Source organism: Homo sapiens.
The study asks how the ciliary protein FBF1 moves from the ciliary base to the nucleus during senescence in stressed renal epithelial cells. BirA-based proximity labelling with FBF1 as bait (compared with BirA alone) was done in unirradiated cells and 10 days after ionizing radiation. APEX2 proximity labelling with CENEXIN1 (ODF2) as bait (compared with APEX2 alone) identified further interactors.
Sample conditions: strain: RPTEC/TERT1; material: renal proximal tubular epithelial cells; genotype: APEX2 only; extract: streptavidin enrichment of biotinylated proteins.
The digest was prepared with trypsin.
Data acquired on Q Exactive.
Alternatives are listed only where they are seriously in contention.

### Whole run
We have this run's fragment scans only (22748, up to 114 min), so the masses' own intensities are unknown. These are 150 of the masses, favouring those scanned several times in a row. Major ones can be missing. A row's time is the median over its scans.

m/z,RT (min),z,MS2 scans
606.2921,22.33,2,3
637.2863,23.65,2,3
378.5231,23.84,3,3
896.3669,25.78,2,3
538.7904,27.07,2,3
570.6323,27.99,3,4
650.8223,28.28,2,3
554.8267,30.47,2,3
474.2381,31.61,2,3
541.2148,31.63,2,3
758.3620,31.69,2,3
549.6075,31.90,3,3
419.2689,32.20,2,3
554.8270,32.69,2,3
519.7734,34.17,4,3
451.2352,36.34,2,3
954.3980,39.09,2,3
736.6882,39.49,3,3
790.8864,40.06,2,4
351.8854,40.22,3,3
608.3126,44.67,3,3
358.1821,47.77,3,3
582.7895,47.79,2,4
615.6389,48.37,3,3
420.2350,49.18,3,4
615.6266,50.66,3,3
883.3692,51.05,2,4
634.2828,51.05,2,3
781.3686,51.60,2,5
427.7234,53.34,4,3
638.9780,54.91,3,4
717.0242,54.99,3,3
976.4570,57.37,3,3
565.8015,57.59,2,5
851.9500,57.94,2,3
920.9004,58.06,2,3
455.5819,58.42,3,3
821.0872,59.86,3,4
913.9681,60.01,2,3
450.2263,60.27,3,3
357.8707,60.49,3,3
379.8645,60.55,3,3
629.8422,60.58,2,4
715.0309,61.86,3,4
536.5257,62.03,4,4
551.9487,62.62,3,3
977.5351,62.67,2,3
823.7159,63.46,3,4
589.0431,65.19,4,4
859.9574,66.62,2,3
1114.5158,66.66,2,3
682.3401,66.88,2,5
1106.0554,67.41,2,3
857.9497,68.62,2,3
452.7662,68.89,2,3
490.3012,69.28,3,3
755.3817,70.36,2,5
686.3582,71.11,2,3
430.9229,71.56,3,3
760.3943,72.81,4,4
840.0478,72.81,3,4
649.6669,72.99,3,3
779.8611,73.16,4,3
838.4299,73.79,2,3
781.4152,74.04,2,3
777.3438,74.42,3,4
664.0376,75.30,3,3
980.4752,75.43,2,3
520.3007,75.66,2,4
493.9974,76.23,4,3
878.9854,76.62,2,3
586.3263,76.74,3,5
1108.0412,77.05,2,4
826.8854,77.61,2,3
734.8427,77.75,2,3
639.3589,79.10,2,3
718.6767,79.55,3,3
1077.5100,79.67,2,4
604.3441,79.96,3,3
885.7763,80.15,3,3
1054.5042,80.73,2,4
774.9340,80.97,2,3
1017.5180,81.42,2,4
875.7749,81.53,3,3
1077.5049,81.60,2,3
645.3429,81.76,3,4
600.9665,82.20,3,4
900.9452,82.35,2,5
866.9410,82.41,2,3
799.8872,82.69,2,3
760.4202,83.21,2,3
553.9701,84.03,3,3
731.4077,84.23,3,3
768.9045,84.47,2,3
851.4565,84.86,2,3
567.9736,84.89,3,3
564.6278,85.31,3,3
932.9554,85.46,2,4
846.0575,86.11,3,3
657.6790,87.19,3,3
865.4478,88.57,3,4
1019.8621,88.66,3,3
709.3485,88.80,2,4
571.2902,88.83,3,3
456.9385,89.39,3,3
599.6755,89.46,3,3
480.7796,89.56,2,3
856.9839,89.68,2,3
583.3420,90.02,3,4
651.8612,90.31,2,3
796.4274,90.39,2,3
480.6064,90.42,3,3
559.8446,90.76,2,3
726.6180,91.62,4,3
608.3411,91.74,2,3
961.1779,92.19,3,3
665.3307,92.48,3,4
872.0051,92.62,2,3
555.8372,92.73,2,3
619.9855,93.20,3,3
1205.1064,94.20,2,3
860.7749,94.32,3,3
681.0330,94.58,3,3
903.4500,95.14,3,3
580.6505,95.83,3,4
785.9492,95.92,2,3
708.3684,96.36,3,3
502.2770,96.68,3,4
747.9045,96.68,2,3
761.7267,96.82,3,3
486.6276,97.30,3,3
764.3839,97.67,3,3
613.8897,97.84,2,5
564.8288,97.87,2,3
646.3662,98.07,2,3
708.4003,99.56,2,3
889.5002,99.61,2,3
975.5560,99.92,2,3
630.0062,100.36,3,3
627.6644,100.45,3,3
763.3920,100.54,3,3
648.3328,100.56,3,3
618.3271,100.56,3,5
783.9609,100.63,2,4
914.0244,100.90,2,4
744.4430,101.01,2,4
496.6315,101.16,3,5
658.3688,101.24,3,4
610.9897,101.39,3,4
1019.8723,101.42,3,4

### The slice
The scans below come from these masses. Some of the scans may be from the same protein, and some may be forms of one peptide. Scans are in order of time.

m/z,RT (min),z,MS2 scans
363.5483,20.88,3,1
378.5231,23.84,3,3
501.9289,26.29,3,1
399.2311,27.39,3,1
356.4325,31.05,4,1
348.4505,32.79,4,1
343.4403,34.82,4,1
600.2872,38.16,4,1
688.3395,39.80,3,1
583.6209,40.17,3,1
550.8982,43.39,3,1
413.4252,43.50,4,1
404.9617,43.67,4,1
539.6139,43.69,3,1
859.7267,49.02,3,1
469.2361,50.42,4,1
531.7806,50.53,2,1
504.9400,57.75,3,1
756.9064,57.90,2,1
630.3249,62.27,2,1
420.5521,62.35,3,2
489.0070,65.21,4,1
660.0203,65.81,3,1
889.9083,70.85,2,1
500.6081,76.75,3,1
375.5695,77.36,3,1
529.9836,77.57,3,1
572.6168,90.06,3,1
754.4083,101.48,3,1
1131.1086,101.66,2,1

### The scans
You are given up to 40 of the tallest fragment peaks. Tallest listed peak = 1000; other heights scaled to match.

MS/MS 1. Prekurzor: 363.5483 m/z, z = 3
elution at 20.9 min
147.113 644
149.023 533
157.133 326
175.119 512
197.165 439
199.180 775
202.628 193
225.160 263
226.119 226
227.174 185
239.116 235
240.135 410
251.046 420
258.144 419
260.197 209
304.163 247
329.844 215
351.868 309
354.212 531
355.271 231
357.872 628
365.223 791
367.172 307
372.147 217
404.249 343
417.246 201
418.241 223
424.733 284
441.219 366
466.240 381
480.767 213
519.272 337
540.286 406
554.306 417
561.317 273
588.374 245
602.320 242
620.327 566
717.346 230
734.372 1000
Best match: KLINTDKEK
Estimated probability: 99%
From: Protein transport protein Sec24C (SEC24C, P53992)
Interpreted peaks: y1 147.113, y3^2+ 202.628, b2-NH3 225.160, y2-H2O 258.144, b3 355.271, precursor-NH3^3+ 357.872, y3 404.249, y8^2+ 480.767, y4 519.272, y5-H2O 602.320, y5 620.327, y6-NH3 717.346, y6 734.372

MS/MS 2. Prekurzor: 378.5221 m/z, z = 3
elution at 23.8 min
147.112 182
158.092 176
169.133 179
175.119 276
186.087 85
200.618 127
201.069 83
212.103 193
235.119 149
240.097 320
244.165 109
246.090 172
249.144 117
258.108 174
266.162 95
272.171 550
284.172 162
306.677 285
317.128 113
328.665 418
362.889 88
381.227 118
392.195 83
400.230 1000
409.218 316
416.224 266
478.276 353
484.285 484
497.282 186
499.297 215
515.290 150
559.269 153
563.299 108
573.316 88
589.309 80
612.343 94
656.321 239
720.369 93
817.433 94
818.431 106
Best match: MNAPNQPPHK
Estimated probability: 99%
From: Mitogen-activated protein kinase kinase kinase 4 (MAP3K4, Q9Y6R4)
Interpreted peaks: y1 147.112, b2 246.090, y2-H2O 266.162, y2 284.172, b3 317.128, y3 381.227, y7^2+ 409.218, y4 478.276, y5-NH3 589.309, y6 720.369, y7 817.433

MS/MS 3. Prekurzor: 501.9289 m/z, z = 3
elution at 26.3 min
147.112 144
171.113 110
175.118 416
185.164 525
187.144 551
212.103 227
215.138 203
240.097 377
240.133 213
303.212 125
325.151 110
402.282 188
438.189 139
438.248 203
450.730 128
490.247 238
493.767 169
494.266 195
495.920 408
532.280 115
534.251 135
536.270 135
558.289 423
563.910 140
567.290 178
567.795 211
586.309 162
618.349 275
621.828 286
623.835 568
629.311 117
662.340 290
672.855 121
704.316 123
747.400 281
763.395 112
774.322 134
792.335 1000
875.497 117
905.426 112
Best match: EQLEEKESEVKR
Estimated probability: 99%
From: Liprin-beta-1 (PPFIBP1, Q86W92)
Interpreted peaks: y1 175.118, b2-H2O 240.097, y2 303.212, y3 402.282, y7^2+ 438.248, y8-H2O^2+ 493.767, y8-NH3^2+ 494.266, precursor-H2O^3+ 495.920, y9-H2O^2+ 558.289, y9^2+ 567.290, y9^2+ M+1 567.795, y5 618.349, y10^2+ 623.835, y6 747.400, y7 875.497

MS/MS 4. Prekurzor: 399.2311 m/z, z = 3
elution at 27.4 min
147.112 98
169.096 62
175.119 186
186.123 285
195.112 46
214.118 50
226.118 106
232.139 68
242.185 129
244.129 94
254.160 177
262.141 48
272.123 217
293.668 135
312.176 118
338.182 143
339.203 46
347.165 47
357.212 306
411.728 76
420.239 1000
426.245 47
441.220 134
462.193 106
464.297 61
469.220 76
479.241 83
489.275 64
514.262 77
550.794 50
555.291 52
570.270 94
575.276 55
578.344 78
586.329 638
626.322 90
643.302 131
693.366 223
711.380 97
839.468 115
Best match: IKDPRPLNDK
Estimated probability: 99%
From: Kinetochore protein NDC80 homolog (NDC80, O14777)
Interpreted peaks: y1 147.112, b2 242.185, y2-H2O 244.129, internal PR 254.160, y2 262.141, y5^2+ 293.668, b3-H2O 339.203, b3 357.212, y7-NH3^2+ 411.728, y7^2+ 420.239, internal PRPL 464.297, y4 489.275, y5 586.329, internal PRPLND 693.366, y7 839.468

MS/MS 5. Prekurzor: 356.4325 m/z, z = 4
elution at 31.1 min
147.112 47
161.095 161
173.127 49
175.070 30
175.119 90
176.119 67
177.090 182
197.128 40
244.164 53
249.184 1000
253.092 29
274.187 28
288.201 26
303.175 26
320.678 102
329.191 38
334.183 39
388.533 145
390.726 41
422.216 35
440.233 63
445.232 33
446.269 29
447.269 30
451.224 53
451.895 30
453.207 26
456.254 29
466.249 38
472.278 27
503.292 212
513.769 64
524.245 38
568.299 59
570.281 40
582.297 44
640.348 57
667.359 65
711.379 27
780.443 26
Best match: ASTHDSLAHGASLR
Estimated probability: 99%
From: Spermatogenesis-associated protein 2 (SPATA2, Q9UM82)
Interpreted peaks: y1 175.119, y2 288.201, y6^2+ 320.678, y11^3+ 388.533, y12^3+ 422.216, y4 446.269, y13^3+ 451.224, internal HDSL 453.207, y9^2+ 456.254, y5 503.292, y10^2+ 513.769, y11^2+ 582.297, y6 640.348, y7 711.379

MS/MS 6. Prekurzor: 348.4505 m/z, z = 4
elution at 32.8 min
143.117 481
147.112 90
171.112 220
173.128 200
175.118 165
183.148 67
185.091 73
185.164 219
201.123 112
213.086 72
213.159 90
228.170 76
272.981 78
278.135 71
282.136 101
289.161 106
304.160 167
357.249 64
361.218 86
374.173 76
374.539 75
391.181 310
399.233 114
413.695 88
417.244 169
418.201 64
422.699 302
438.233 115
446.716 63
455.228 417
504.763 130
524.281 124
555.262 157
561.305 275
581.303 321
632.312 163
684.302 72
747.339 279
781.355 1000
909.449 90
Best match: VAVLVKPEHENR
Estimated probability: 99%
From: Phosphatidylinositol 3,4,5-trisphosphate 5-phosphatase 2 (INPPL1, O15357)
Interpreted peaks: a2 143.117, b2 171.112, y1 175.118, internal VL-CO 185.164, internal VL 213.159, internal VK 228.170, y4^2+ 278.135, y2 289.161, y9^3+ 374.539, y6^2+ 391.181, y3 418.201, y7-NH3^2+ 446.716, y7^2+ 455.228, y8^2+ 504.763, y4 555.262, y9^2+ 561.305, y5 684.302, y6 781.355, y7 909.449

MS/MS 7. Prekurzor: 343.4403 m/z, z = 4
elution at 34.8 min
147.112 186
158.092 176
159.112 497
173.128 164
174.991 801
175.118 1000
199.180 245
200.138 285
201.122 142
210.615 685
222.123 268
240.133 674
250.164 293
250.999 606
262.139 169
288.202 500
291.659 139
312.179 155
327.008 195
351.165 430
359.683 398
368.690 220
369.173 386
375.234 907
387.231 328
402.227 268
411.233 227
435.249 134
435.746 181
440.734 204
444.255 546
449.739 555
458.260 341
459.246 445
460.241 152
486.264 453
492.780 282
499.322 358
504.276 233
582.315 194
Best match: EKEPNRLESLR
Estimated probability: 99%
From: Kinetochore protein NDC80 homolog (NDC80, O14777)
Interpreted peaks: y1-NH3 158.092, internal SL-CO 173.128, y1 175.118, internal SL 201.122, b2-H2O 240.133, y2 288.202, b6-H2O^2+ 368.690, b3-H2O 369.173, y3 375.234, y6^2+ 387.231, y7-H2O^2+ 435.249, y7^2+ 444.255, y4-H2O 486.264, y8^2+ 492.780, y4 504.276

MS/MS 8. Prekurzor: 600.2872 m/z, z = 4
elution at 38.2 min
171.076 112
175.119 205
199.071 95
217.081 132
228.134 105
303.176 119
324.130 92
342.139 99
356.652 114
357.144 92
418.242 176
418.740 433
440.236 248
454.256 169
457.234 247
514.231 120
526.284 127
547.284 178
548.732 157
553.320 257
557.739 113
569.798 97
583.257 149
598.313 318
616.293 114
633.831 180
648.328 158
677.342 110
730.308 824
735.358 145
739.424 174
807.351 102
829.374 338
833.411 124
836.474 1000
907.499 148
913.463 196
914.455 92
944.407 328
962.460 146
Best match: RNENSEVDTSAGSGSAPSVLHQR
Estimated probability: 99%
From: Biorientation of chromosomes in cell division protein 1-like 1 (BOD1L1, Q8NFC6)
Interpreted peaks: y1 175.119, internal SE-H2O 199.071, internal SE 217.081, y2 303.176, b6-H2O^2+ 356.652, b6-NH3^2+ 357.144, y7^2+ 418.740, y3 440.236, y8^2+ 454.256, b4 514.231, y10^2+ 526.284, y4 553.320, b10-H2O^2+ 557.739, y11^2+ 569.798, b5-H2O 583.257, y12^2+ 598.313, y13^2+ 633.831, y14^2+ 677.342, b6 730.308, y6 739.424, b7 829.374, y7 836.474, y8 907.499, b8 944.407

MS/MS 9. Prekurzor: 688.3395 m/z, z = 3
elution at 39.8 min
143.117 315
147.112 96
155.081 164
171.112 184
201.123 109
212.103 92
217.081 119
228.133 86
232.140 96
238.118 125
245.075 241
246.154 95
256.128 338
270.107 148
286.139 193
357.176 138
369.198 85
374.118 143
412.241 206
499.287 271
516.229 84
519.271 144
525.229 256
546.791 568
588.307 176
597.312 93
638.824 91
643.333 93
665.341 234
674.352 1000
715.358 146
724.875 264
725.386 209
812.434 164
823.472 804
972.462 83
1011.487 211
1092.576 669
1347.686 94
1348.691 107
Best match: GLDEEATPGTPGDPARPPASK
Estimated probability: 90%
From: Cytoplasmic tRNA 2-thiolation protein 1 (CTU1, Q7Z7A3)
Interpreted peaks: a2 143.117, y1 147.112, internal PG 155.081, b2 171.112, internal DE-CO 217.081, internal TPG-H2O 238.118, internal DE 245.075, internal TPG 256.128, internal PGD 270.107, b3 286.139, internal TPGT 357.176, internal DEE 374.118, y8^2+ 412.241, y5 499.287, internal PGTPGD 525.229, y11^2+ 546.791, y12-H2O^2+ 588.307, y12^2+ 597.312, y14-H2O^2+ 665.341, y14^2+ 674.352, y15^2+ 724.875, y8 823.472, y11 1092.576, y14 1347.686, y14 M+1 1348.691

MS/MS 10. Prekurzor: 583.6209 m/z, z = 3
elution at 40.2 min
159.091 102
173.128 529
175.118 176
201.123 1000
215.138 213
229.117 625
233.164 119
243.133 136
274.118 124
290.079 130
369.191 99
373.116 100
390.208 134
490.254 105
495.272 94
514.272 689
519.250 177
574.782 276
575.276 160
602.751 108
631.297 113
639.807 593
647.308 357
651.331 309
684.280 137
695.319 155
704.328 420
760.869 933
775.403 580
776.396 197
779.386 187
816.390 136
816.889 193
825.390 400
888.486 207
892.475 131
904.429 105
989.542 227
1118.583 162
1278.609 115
Best match: VELEC[+57.0215]ETIKQENTR
Estimated probability: 99%
From: Kinetochore protein NDC80 homolog (NDC80, O14777)
Interpreted peaks: y1 175.118, a2 201.123, internal TI 215.138, b2 229.117, internal EL 243.133, internal EC[+57.0215] 290.079, y3 390.208, y8^2+ 495.272, y4 519.250, y10-NH3^2+ 631.297, y10^2+ 639.807, y5 647.308, y11-H2O^2+ 695.319, y11^2+ 704.328, y12^2+ 760.869, y6 775.403, y13-H2O^2+ 816.390, y13-H2O^2+ M+1 816.889, y13^2+ 825.390, y7 888.486, y8 989.542, y9 1118.583, y10 1278.609

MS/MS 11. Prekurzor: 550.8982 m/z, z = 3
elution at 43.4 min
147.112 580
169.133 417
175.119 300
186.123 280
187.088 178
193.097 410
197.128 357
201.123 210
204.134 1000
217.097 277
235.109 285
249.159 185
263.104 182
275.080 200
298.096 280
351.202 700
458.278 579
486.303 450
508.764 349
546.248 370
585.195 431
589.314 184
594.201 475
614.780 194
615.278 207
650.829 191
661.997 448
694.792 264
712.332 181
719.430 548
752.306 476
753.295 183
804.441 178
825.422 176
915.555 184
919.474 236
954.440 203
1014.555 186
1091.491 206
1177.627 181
Best match: FDC[+57.0215]HHC[+57.0215]NESLFGK
Estimated probability: 99%
From: Four and a half LIM domains protein 2 (FHL2, Q14192)
Interpreted peaks: y1 147.112, y2-H2O 186.123, internal SL 201.123, y2 204.134, a2 235.109, b2 263.104, internal C[+57.0215]N 275.080, internal C[+57.0215]H 298.096, y3 351.202, y9^2+ 546.248, b9-H2O^2+ 585.195, b9^2+ 594.201, y10^2+ 614.780, y10^2+ M+1 615.278, y11^2+ 694.792, y12^2+ 752.306, y8 954.440, y9 1091.491

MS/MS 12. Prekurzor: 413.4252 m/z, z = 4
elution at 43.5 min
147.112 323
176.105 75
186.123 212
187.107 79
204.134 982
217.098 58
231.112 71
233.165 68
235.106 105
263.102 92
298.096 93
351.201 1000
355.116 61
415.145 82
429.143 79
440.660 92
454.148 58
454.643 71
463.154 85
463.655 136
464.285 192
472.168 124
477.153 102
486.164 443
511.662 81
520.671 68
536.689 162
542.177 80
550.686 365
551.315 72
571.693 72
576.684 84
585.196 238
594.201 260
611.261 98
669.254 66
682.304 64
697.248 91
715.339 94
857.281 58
The same neutral mass as scan 11, at another charge and at about the same time. The peaks in common include scan 11's b2, b9^2+, y1, y2 and y3.
Best match: FDC[+57.0215]HHC[+57.0215]NESLFGK
Estimated probability: 99%
From: Four and a half LIM domains protein 2 (FHL2, Q14192)
Interpreted peaks: y1 147.112, y3^2+ 176.105, y2-H2O 186.123, y2-NH3 187.107, y2 204.134, a2 235.106, b2 263.102, internal C[+57.0215]H 298.096, y3 351.201, b6^2+ 429.143, y4 464.285, b7^2+ 486.164, b4-H2O 542.177, b8^2+ 550.686, y5 551.315, b9-H2O^2+ 585.196, b9^2+ 594.201, a5 669.254, b5 697.248, b6 857.281

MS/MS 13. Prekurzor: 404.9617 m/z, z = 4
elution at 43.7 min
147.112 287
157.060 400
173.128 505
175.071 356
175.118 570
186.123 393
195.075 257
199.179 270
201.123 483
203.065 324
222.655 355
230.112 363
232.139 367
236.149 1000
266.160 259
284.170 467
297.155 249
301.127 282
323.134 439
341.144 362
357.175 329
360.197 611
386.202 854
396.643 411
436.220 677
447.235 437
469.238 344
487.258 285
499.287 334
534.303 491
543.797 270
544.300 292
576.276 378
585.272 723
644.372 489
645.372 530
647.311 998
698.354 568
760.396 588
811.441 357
Best match: GKEAIETQLAEYHK
Estimated probability: 99%
From: Kinetochore protein NDC80 homolog (NDC80, O14777)
Interpreted peaks: y1 147.112, b2 186.123, y2-H2O 266.160, y2 284.170, b3-H2O 297.155, b4 386.202, y7-NH3^2+ 436.220, y3 447.235, b5 499.287, y4 576.276, y5 647.311, y6 760.396

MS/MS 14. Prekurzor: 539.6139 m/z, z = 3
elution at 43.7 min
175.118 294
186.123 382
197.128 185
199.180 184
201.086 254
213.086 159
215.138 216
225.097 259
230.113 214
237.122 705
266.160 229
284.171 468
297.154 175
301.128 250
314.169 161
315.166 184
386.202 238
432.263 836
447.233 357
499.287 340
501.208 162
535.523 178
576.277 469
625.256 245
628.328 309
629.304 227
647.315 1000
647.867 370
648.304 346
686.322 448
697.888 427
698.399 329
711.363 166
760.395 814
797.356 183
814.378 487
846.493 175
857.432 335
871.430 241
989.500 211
The same neutral mass as scan 13, in a different charge state and at about the same time. Recurring here: that scan's b2, b4, b5, y2, y3, y4, y5 and y6.
Best match: GKEAIETQLAEYHK
Estimated probability: 99%
From: Kinetochore protein NDC80 homolog (NDC80, O14777)
Interpreted peaks: b2 186.123, internal EA 201.086, internal TQ 230.113, y2-H2O 266.160, y2 284.171, b3-H2O 297.154, internal YH 301.128, internal EAI 314.169, b3 315.166, b4 386.202, y3 447.233, b5 499.287, internal AEYH 501.208, y4 576.277, b6 628.328, y5-H2O 629.304, y5 647.315, b7-H2O 711.363, y6 760.395, b8 857.432, y7-NH3 871.430, y8 989.500

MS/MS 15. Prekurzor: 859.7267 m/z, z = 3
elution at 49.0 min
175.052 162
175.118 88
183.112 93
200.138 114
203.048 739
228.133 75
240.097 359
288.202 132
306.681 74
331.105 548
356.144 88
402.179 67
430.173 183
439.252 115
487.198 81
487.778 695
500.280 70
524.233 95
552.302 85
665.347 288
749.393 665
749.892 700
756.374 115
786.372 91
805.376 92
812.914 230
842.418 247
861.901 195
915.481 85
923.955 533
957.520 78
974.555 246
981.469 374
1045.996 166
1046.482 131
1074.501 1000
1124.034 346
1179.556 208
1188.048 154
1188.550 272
Best match: [+42.0106]-C[+57.0215]QVGEDYGEPAPEEPPPAPRPSR
Estimated probability: 99%
From: Cytoplasmic tRNA 2-thiolation protein 2 (CTU2, Q2VPK5)
Interpreted peaks: a1 175.052, y1 175.118, internal QV-CO 200.138, b1 203.048, internal QV 228.133, y5^2+ 306.681, b2 331.105, internal PEE 356.144, a3 402.179, b3 430.173, y8^2+ 439.252, b4 487.198, y9^2+ 487.778, internal PAPEE 524.233, y10^2+ 552.302, y12^2+ 665.347, y14^2+ 749.393, y14^2+ M+1 749.892, y16^2+ 842.418, y17^2+ 923.955, y9-NH3 957.520, y9 974.555, y18^2+ 981.469, y19^2+ 1045.996, y20^2+ 1074.501, y21^2+ 1124.034, y22-NH3^2+ 1179.556

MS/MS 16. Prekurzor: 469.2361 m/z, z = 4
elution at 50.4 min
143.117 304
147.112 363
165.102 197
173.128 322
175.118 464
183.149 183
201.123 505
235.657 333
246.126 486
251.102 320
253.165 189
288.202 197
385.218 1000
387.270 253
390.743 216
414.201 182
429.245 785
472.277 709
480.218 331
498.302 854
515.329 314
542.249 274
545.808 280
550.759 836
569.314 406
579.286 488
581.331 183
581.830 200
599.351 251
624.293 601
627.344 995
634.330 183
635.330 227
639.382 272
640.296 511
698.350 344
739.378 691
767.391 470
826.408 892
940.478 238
Best match: IRDLEFC[+57.0215]LEEHREK
Estimated probability: 99%
From: Liprin-beta-1 (PPFIBP1, Q86W92)
Interpreted peaks: y1 147.112, b2-NH3 253.165, b3 385.218, y6^2+ 414.201, b4 498.302, y8-NH3^2+ 542.249, y8^2+ 550.759, y4 569.314, a5 599.351, y9^2+ 624.293, b5 627.344, y5 698.350, y7 940.478

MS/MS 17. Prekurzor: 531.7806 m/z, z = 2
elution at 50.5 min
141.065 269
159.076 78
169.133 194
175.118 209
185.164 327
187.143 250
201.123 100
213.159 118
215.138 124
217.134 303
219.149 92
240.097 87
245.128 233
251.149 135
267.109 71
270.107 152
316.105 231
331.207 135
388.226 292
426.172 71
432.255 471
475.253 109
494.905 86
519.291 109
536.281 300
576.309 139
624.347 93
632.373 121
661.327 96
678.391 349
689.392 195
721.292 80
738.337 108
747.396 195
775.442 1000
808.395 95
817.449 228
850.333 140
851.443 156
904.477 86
Best match: GTEPFVTGVR
Estimated probability: 99%
From: Protein transport protein Sec24C (SEC24C, P53992)
Interpreted peaks: b2-H2O 141.065, b2 159.076, y1 175.118, b3-H2O 270.107, y3 331.207, y7^2+ 388.226, y4 432.255, y6 678.391, y7 775.442, y8 904.477

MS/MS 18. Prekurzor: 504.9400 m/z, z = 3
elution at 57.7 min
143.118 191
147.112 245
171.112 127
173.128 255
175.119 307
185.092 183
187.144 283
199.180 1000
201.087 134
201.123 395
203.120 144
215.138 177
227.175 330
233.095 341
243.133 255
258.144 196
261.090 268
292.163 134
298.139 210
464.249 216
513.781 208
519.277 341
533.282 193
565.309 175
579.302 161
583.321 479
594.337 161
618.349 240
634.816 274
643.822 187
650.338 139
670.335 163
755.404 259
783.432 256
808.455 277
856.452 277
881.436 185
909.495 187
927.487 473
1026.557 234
Best match: LLEMVATHVGSVEK
Estimated probability: 99%
From: Kinetochore protein NDC80 homolog (NDC80, O14777)
Interpreted peaks: internal VA-CO 143.118, y1 147.112, internal VA 171.112, a2 199.180, internal LE-CO 215.138, b2 227.175, internal EM-CO 233.095, internal LE 243.133, y2-H2O 258.144, internal EM 261.090, y9^2+ 464.249, y10^2+ 513.781, y5 519.277, y11^2+ 579.302, y6 618.349, y12-H2O^2+ 634.816, y12^2+ 643.822, y7 755.404, y8 856.452, y9 927.487, y10 1026.557

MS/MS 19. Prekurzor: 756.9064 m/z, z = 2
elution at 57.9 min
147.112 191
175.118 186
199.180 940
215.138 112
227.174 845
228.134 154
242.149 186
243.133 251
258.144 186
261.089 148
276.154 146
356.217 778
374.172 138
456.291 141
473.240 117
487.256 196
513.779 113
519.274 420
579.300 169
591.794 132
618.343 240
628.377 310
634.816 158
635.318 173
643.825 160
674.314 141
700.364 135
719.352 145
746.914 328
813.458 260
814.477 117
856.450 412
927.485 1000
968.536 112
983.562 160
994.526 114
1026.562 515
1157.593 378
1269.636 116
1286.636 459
The same neutral mass as scan 18, in a different charge state and at about the same time. The peaks in common include scan 18's y5, y6, y8, y9, y10, y10^2+, y11^2+ and y12^2+.
Best match: LLEMVATHVGSVEK
Estimated probability: 99%
From: Kinetochore protein NDC80 homolog (NDC80, O14777)
Interpreted peaks: y1 147.112, a2 199.180, internal LE-CO 215.138, b2 227.174, internal LE 243.133, y2-H2O 258.144, internal EM 261.089, y2 276.154, b3 356.217, internal LEM 374.172, internal LEMV 473.240, b4 487.256, y10^2+ 513.779, y5 519.274, y11^2+ 579.300, y6 618.343, y12-H2O^2+ 634.816, y12-H2O^2+ M+1 635.318, y12^2+ 643.825, y13^2+ 700.364, y8 856.450, y9 927.485, b9 994.526, y10 1026.562, y11 1157.593, y12 1286.636

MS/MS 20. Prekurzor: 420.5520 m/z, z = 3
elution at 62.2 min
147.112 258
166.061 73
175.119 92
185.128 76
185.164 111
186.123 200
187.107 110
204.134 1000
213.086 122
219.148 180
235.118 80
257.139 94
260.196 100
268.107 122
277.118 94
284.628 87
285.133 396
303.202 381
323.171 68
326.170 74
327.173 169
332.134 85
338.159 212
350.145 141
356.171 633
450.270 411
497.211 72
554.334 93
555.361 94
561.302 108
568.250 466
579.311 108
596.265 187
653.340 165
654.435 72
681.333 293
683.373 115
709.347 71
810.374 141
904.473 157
Best match: AFHPDLEFVGK
Estimated probability: 99%
From: Acyl-CoA 6-desaturase (FADS2, O95864)
Interpreted peaks: y1 147.112, y2-H2O 186.123, y2-NH3 187.107, y2 204.134, internal PD 213.086, internal HP 235.118, internal FH-CO 257.139, internal EF 277.118, b5^2+ 284.628, internal FH 285.133, y3 303.202, internal PDL 326.170, b3-H2O 338.159, internal HPD 350.145, b3 356.171, y4 450.270, internal FHPD 497.211, y5-H2O 561.302, b5 568.250, y5 579.311, a6 653.340, b6 681.333, b7 810.374, y8 904.473

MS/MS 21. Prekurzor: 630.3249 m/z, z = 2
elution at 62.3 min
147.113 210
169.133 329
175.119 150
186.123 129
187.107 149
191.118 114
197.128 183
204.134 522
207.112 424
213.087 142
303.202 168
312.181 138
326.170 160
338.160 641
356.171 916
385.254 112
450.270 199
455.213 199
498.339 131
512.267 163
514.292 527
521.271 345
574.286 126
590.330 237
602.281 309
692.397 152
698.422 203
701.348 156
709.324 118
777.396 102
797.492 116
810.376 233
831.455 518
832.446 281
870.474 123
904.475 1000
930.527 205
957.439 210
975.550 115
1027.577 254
Same neutral mass as scan 20, in a different charge state and at about the same time. Shared peaks include that scan's b3, b7, y1, y2, y3, y4 and y8.
Best match: AFHPDLEFVGK
Estimated probability: 99%
From: Acyl-CoA 6-desaturase (FADS2, O95864)
Interpreted peaks: y1 147.113, y2-H2O 186.123, y2-NH3 187.107, a2 191.118, y2 204.134, internal PD 213.087, y3 303.202, internal PDL 326.170, b3-H2O 338.160, b3 356.171, y4 450.270, internal PDLE 455.213, y9-H2O^2+ 512.267, y9^2+ 521.271, internal PDLEF 602.281, y6 692.397, internal PDLEFV 701.348, b7 810.376, y8 904.475, b8 957.439

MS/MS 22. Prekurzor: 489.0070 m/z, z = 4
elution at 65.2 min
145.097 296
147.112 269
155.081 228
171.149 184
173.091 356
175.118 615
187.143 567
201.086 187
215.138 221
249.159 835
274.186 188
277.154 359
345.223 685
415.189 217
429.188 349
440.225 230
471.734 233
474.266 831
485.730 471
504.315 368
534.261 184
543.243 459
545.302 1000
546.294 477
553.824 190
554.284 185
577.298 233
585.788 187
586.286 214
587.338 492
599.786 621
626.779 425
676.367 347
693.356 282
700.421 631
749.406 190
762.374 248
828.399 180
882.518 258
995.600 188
Best match: LDPHLDHPC[+57.0215]LPLAEAVR
Estimated probability: 99%
From: E3 ubiquitin-protein ligase TRIM56 (TRIM56, Q9BRZ2)
Interpreted peaks: y1 175.118, y2 274.186, y3 345.223, y4 474.266, b9^2+ 543.243, y5 545.302, b10^2+ 599.786, b7 828.399

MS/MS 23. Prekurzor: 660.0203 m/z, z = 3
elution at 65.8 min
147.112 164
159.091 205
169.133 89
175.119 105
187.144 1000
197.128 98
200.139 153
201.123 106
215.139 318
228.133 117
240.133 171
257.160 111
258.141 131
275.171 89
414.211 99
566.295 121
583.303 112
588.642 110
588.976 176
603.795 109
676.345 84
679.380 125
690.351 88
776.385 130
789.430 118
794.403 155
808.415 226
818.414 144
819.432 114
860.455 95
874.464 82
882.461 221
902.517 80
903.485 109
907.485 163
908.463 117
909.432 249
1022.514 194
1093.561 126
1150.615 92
Best match: TLKEEVQKLDDLYQQK
Estimated probability: 99%
From: Kinetochore protein NDC80 homolog (NDC80, O14777)
Interpreted peaks: y1 147.112, a2 187.144, b2-H2O 197.128, internal VQ-CO 200.139, b2 215.139, internal VQ 228.133, y2-H2O 257.160, y2-NH3 258.141, y2 275.171, y4 566.295, b5-H2O 583.303, y14^3+ 588.642, y14^3+ M+1 588.976, y5 679.380, y6 794.403, y13^2+ 818.414, y14^2+ 882.461, y7 909.432, y8 1022.514, y9 1150.615

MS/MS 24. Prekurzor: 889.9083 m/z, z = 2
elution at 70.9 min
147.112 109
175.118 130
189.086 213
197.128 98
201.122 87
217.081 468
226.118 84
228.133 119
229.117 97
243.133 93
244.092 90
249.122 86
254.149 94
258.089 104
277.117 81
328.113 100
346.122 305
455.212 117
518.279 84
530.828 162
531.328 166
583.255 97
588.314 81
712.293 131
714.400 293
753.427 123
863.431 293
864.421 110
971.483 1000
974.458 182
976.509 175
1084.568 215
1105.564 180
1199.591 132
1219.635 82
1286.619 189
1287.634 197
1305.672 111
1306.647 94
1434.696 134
Best match: SEEFSDLPC[+57.0215]PVEEIK
Estimated probability: 99%
From: Biorientation of chromosomes in cell division protein 1-like 1 (BOD1L1, Q8NFC6)
Interpreted peaks: y1 147.112, a2 189.086, internal PV 197.128, internal DL-CO 201.122, b2 217.081, internal DL 229.117, internal EI 243.133, internal EF-CO 249.122, internal PC[+57.0215] 258.089, internal EF 277.117, b3-H2O 328.113, b3 346.122, internal PVEE 455.212, y4 518.279, internal PC[+57.0215]PVE 583.255, internal PC[+57.0215]PVEE 712.293, y6 714.400, y8 971.483, y9 1084.568, y10 1199.591, y11 1286.619

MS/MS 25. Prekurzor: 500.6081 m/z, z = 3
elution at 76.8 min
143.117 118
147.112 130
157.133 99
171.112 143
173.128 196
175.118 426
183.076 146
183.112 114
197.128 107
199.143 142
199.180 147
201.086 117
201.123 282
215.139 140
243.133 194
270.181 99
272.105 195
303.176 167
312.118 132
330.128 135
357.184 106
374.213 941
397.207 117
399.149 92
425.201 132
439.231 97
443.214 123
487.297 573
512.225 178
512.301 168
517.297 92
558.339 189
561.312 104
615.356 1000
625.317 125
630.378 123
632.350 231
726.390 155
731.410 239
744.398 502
Best match: EAEILSLEGAIAQR
Estimated probability: 99%
From: E3 ubiquitin-protein ligase TRIM56 (TRIM56, Q9BRZ2)
Interpreted peaks: internal LS-CO 173.128, y1 175.118, b2-H2O 183.076, internal LS-H2O 183.112, b2 201.086, internal LS 201.123, internal EI-CO 215.139, internal EI 243.133, y2 303.176, b3-H2O 312.118, b3 330.128, y3-NH3 357.184, y3 374.213, b4-H2O 425.201, b4 443.214, y4 487.297, y5 558.339, y6 615.356, b6-H2O 625.317, y7-H2O 726.390, y7 744.398

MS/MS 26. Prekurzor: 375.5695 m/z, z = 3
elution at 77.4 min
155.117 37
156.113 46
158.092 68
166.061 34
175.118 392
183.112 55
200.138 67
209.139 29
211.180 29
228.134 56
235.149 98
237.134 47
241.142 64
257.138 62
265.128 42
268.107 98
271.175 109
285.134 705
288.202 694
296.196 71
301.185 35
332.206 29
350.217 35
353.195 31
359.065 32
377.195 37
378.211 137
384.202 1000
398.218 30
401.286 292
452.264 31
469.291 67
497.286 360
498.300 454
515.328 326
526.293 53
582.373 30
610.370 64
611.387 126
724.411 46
Best match: FHVLLNILR
Estimated probability: 99%
From: SKA complex subunit 1 (SKA1, Q96BD8)
Interpreted peaks: y1-NH3 158.092, y1 175.118, internal LN-CO 200.138, internal HV-CO 209.139, internal LN 228.134, internal HV 237.134, a2 257.138, y2-NH3 271.175, b2 285.134, y2 288.202, internal HVL 350.217, b3 384.202, y3 401.286, a4 469.291, b4 497.286, y4-NH3 498.300, y4 515.328, a5 582.373, b5 610.370, y5-NH3 611.387, b6 724.411

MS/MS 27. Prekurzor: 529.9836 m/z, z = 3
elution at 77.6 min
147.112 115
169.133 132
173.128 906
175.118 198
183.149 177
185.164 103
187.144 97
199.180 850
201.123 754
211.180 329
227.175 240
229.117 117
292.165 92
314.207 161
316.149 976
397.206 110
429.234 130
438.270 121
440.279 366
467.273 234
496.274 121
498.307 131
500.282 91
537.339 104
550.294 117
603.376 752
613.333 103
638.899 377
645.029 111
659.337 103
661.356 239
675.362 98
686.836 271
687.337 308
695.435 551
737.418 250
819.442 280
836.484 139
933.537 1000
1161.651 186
Best match: IISLDLPVAEVYKK
Estimated probability: 99%
From: E3 ubiquitin-protein ligase UBR4 (UBR4, Q5T4S7)
Interpreted peaks: y1 147.112, a2 199.180, b2 227.175, b3 314.207, internal SLD 316.149, internal PVAE 397.206, internal ISLD 429.234, y3 438.270, y8^2+ 467.273, internal PVAEV 496.274, y4 537.339, internal PVAEVY 659.337, y6 737.418, y7 836.484, y8 933.537, y10 1161.651

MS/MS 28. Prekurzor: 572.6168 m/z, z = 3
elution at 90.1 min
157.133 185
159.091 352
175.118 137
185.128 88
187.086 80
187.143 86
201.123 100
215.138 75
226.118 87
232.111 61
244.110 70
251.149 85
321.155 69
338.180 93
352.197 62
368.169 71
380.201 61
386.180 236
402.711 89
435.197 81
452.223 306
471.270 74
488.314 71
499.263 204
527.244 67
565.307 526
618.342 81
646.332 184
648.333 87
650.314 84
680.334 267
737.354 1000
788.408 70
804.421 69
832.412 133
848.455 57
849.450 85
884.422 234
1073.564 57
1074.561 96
Best match: FTHLFWFGDLNYR
Estimated probability: 99%
From: Phosphatidylinositol 3,4,5-trisphosphate 5-phosphatase 2 (INPPL1, O15357) (or a close relative)
Interpreted peaks: Imm-W 159.091, y1 175.118, internal HL 251.149, y2-NH3 321.155, y2 338.180, internal THL 352.197, b3-H2O 368.169, b3 386.180, y3-NH3 435.197, y3 452.223, a4 471.270, b4 499.263, y8-NH3^2+ 527.244, y4 565.307, a5 618.342, b5 646.332, y5 680.334, y6 737.354, a6 804.421, b6 832.412, y7 884.422

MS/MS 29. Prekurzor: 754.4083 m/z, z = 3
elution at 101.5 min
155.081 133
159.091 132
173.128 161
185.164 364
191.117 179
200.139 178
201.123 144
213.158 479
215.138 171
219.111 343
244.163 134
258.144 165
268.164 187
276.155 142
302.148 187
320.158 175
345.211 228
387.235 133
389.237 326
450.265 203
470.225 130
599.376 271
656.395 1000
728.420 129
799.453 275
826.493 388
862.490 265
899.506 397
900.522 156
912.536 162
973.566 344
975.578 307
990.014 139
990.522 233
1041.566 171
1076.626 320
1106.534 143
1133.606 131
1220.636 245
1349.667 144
Best match: LVVSSLEALESC[+57.0215]FAVGPIIEK
Estimated probability: 99%
From: E3 ubiquitin-protein ligase UBR4 (UBR4, Q5T4S7)
Interpreted peaks: internal GP 155.081, internal SL-CO 173.128, a2 185.164, internal FA-CO 191.117, internal SL 201.123, b2 213.158, internal FA 219.111, y2-H2O 258.144, internal GPI 268.164, y2 276.155, y3 389.237, b6 599.376, y6 656.395, b7 728.420, b8 799.453, y8 826.493, b9 912.536, y9 973.566, b10 1041.566, y10 1133.606, y11 1220.636, y12 1349.667

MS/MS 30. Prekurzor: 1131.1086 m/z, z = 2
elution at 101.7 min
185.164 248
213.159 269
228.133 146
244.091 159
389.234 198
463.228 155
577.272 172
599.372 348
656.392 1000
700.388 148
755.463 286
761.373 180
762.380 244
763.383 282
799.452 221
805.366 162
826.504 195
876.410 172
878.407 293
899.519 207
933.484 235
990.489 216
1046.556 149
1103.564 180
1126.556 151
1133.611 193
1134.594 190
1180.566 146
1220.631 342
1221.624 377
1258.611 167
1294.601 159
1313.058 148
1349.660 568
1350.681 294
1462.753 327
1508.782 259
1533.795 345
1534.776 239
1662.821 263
Same neutral mass as scan 29, at another charge and at about the same time. Recurring here: scan 29's b6, b8, y3, y6, y8, y10, y11 and y12.
Best match: LVVSSLEALESC[+57.0215]FAVGPIIEK
Estimated probability: 99%
From: E3 ubiquitin-protein ligase UBR4 (UBR4, Q5T4S7)
Interpreted peaks: a2 185.164, b2 213.159, internal AVG 228.133, y3 389.234, b6 599.372, y6 656.392, y7 755.463, b8 799.452, y8 826.504, y10 1133.611, y11 1220.631, y12 1349.660, y13 1462.753, y14 1533.795, b16 1662.821

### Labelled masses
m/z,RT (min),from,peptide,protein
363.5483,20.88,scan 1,KLINTDKEK,SEC24C
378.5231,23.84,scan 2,MNAPNQPPHK,MAP3K4
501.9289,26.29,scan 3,EQLEEKESEVKR,PPFIBP1
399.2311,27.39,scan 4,IKDPRPLNDK,NDC80
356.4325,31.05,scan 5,ASTHDSLAHGASLR,SPATA2
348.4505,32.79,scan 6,VAVLVKPEHENR,INPPL1
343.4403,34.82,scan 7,EKEPNRLESLR,NDC80
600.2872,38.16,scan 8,RNENSEVDTSAGSGSAPSVLHQR,BOD1L1
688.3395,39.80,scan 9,GLDEEATPGTPGDPARPPASK,CTU1
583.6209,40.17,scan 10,VELEC[+57.0215]ETIKQENTR,NDC80
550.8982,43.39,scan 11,FDC[+57.0215]HHC[+57.0215]NESLFGK,FHL2
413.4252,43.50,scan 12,FDC[+57.0215]HHC[+57.0215]NESLFGK,FHL2
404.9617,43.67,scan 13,GKEAIETQLAEYHK,NDC80
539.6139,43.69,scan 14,GKEAIETQLAEYHK,NDC80
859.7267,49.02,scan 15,[+42.0106]-C[+57.0215]QVGEDYGEPAPEEPPPAPRPSR,CTU2
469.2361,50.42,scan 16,IRDLEFC[+57.0215]LEEHREK,PPFIBP1
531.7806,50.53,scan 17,GTEPFVTGVR,SEC24C
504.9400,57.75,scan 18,LLEMVATHVGSVEK,NDC80
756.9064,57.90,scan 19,LLEMVATHVGSVEK,NDC80
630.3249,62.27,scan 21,AFHPDLEFVGK,FADS2
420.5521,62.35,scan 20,AFHPDLEFVGK,FADS2
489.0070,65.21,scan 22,LDPHLDHPC[+57.0215]LPLAEAVR,TRIM56
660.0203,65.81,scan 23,TLKEEVQKLDDLYQQK,NDC80
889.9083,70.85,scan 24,SEEFSDLPC[+57.0215]PVEEIK,BOD1L1
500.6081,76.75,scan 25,EAEILSLEGAIAQR,TRIM56
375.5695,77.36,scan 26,FHVLLNILR,SKA1
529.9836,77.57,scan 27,IISLDLPVAEVYKK,UBR4
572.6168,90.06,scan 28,FTHLFWFGDLNYR,INPPL1 (or a close relative)
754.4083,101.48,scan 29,LVVSSLEALESC[+57.0215]FAVGPIIEK,UBR4
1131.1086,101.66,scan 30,LVVSSLEALESC[+57.0215]FAVGPIIEK,UBR4

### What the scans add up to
- Scans 1 and 17: 2 peptides of Protein transport protein Sec24C (SEC24C, P53992). These scans cover residues 341-350 and 662-670 of its 1094 residues.
- Scans 3 and 16: 2 peptides of Liprin-beta-1 (PPFIBP1, Q86W92). These scans cover residues 134-147 and 271-282 of its 1011 residues.
- Scans 4, 7, 10, 13, 14, 18, 19 and 23: 6 peptides of Kinetochore protein NDC80 homolog (NDC80, O14777). These scans cover residues 80-89, 287-297, 338-351, 404-417, 502-517 and 585-598 of its 642 residues.
- Scans 6 and 28: 2 peptides of Phosphatidylinositol 3,4,5-trisphosphate 5-phosphatase 2 (INPPL1, O15357). These scans cover residues 510-521 and 599-611 of its 1258 residues. 1 of the peptides could also come from a close relative.
- Scans 8 and 24: 2 peptides of Biorientation of chromosomes in cell division protein 1-like 1 (BOD1L1, Q8NFC6). These scans cover residues 277-291 and 1476-1498 of its 3051 residues.
- Scans 22 and 25: 2 peptides of E3 ubiquitin-protein ligase TRIM56 (TRIM56, Q9BRZ2). These scans cover residues 194-210 and 318-331 of its 755 residues.
- Scans 27, 29 and 30: 2 peptides of E3 ubiquitin-protein ligase UBR4 (UBR4, Q5T4S7). These scans cover residues 2478-2498 and 4414-4427 of its 5183 residues.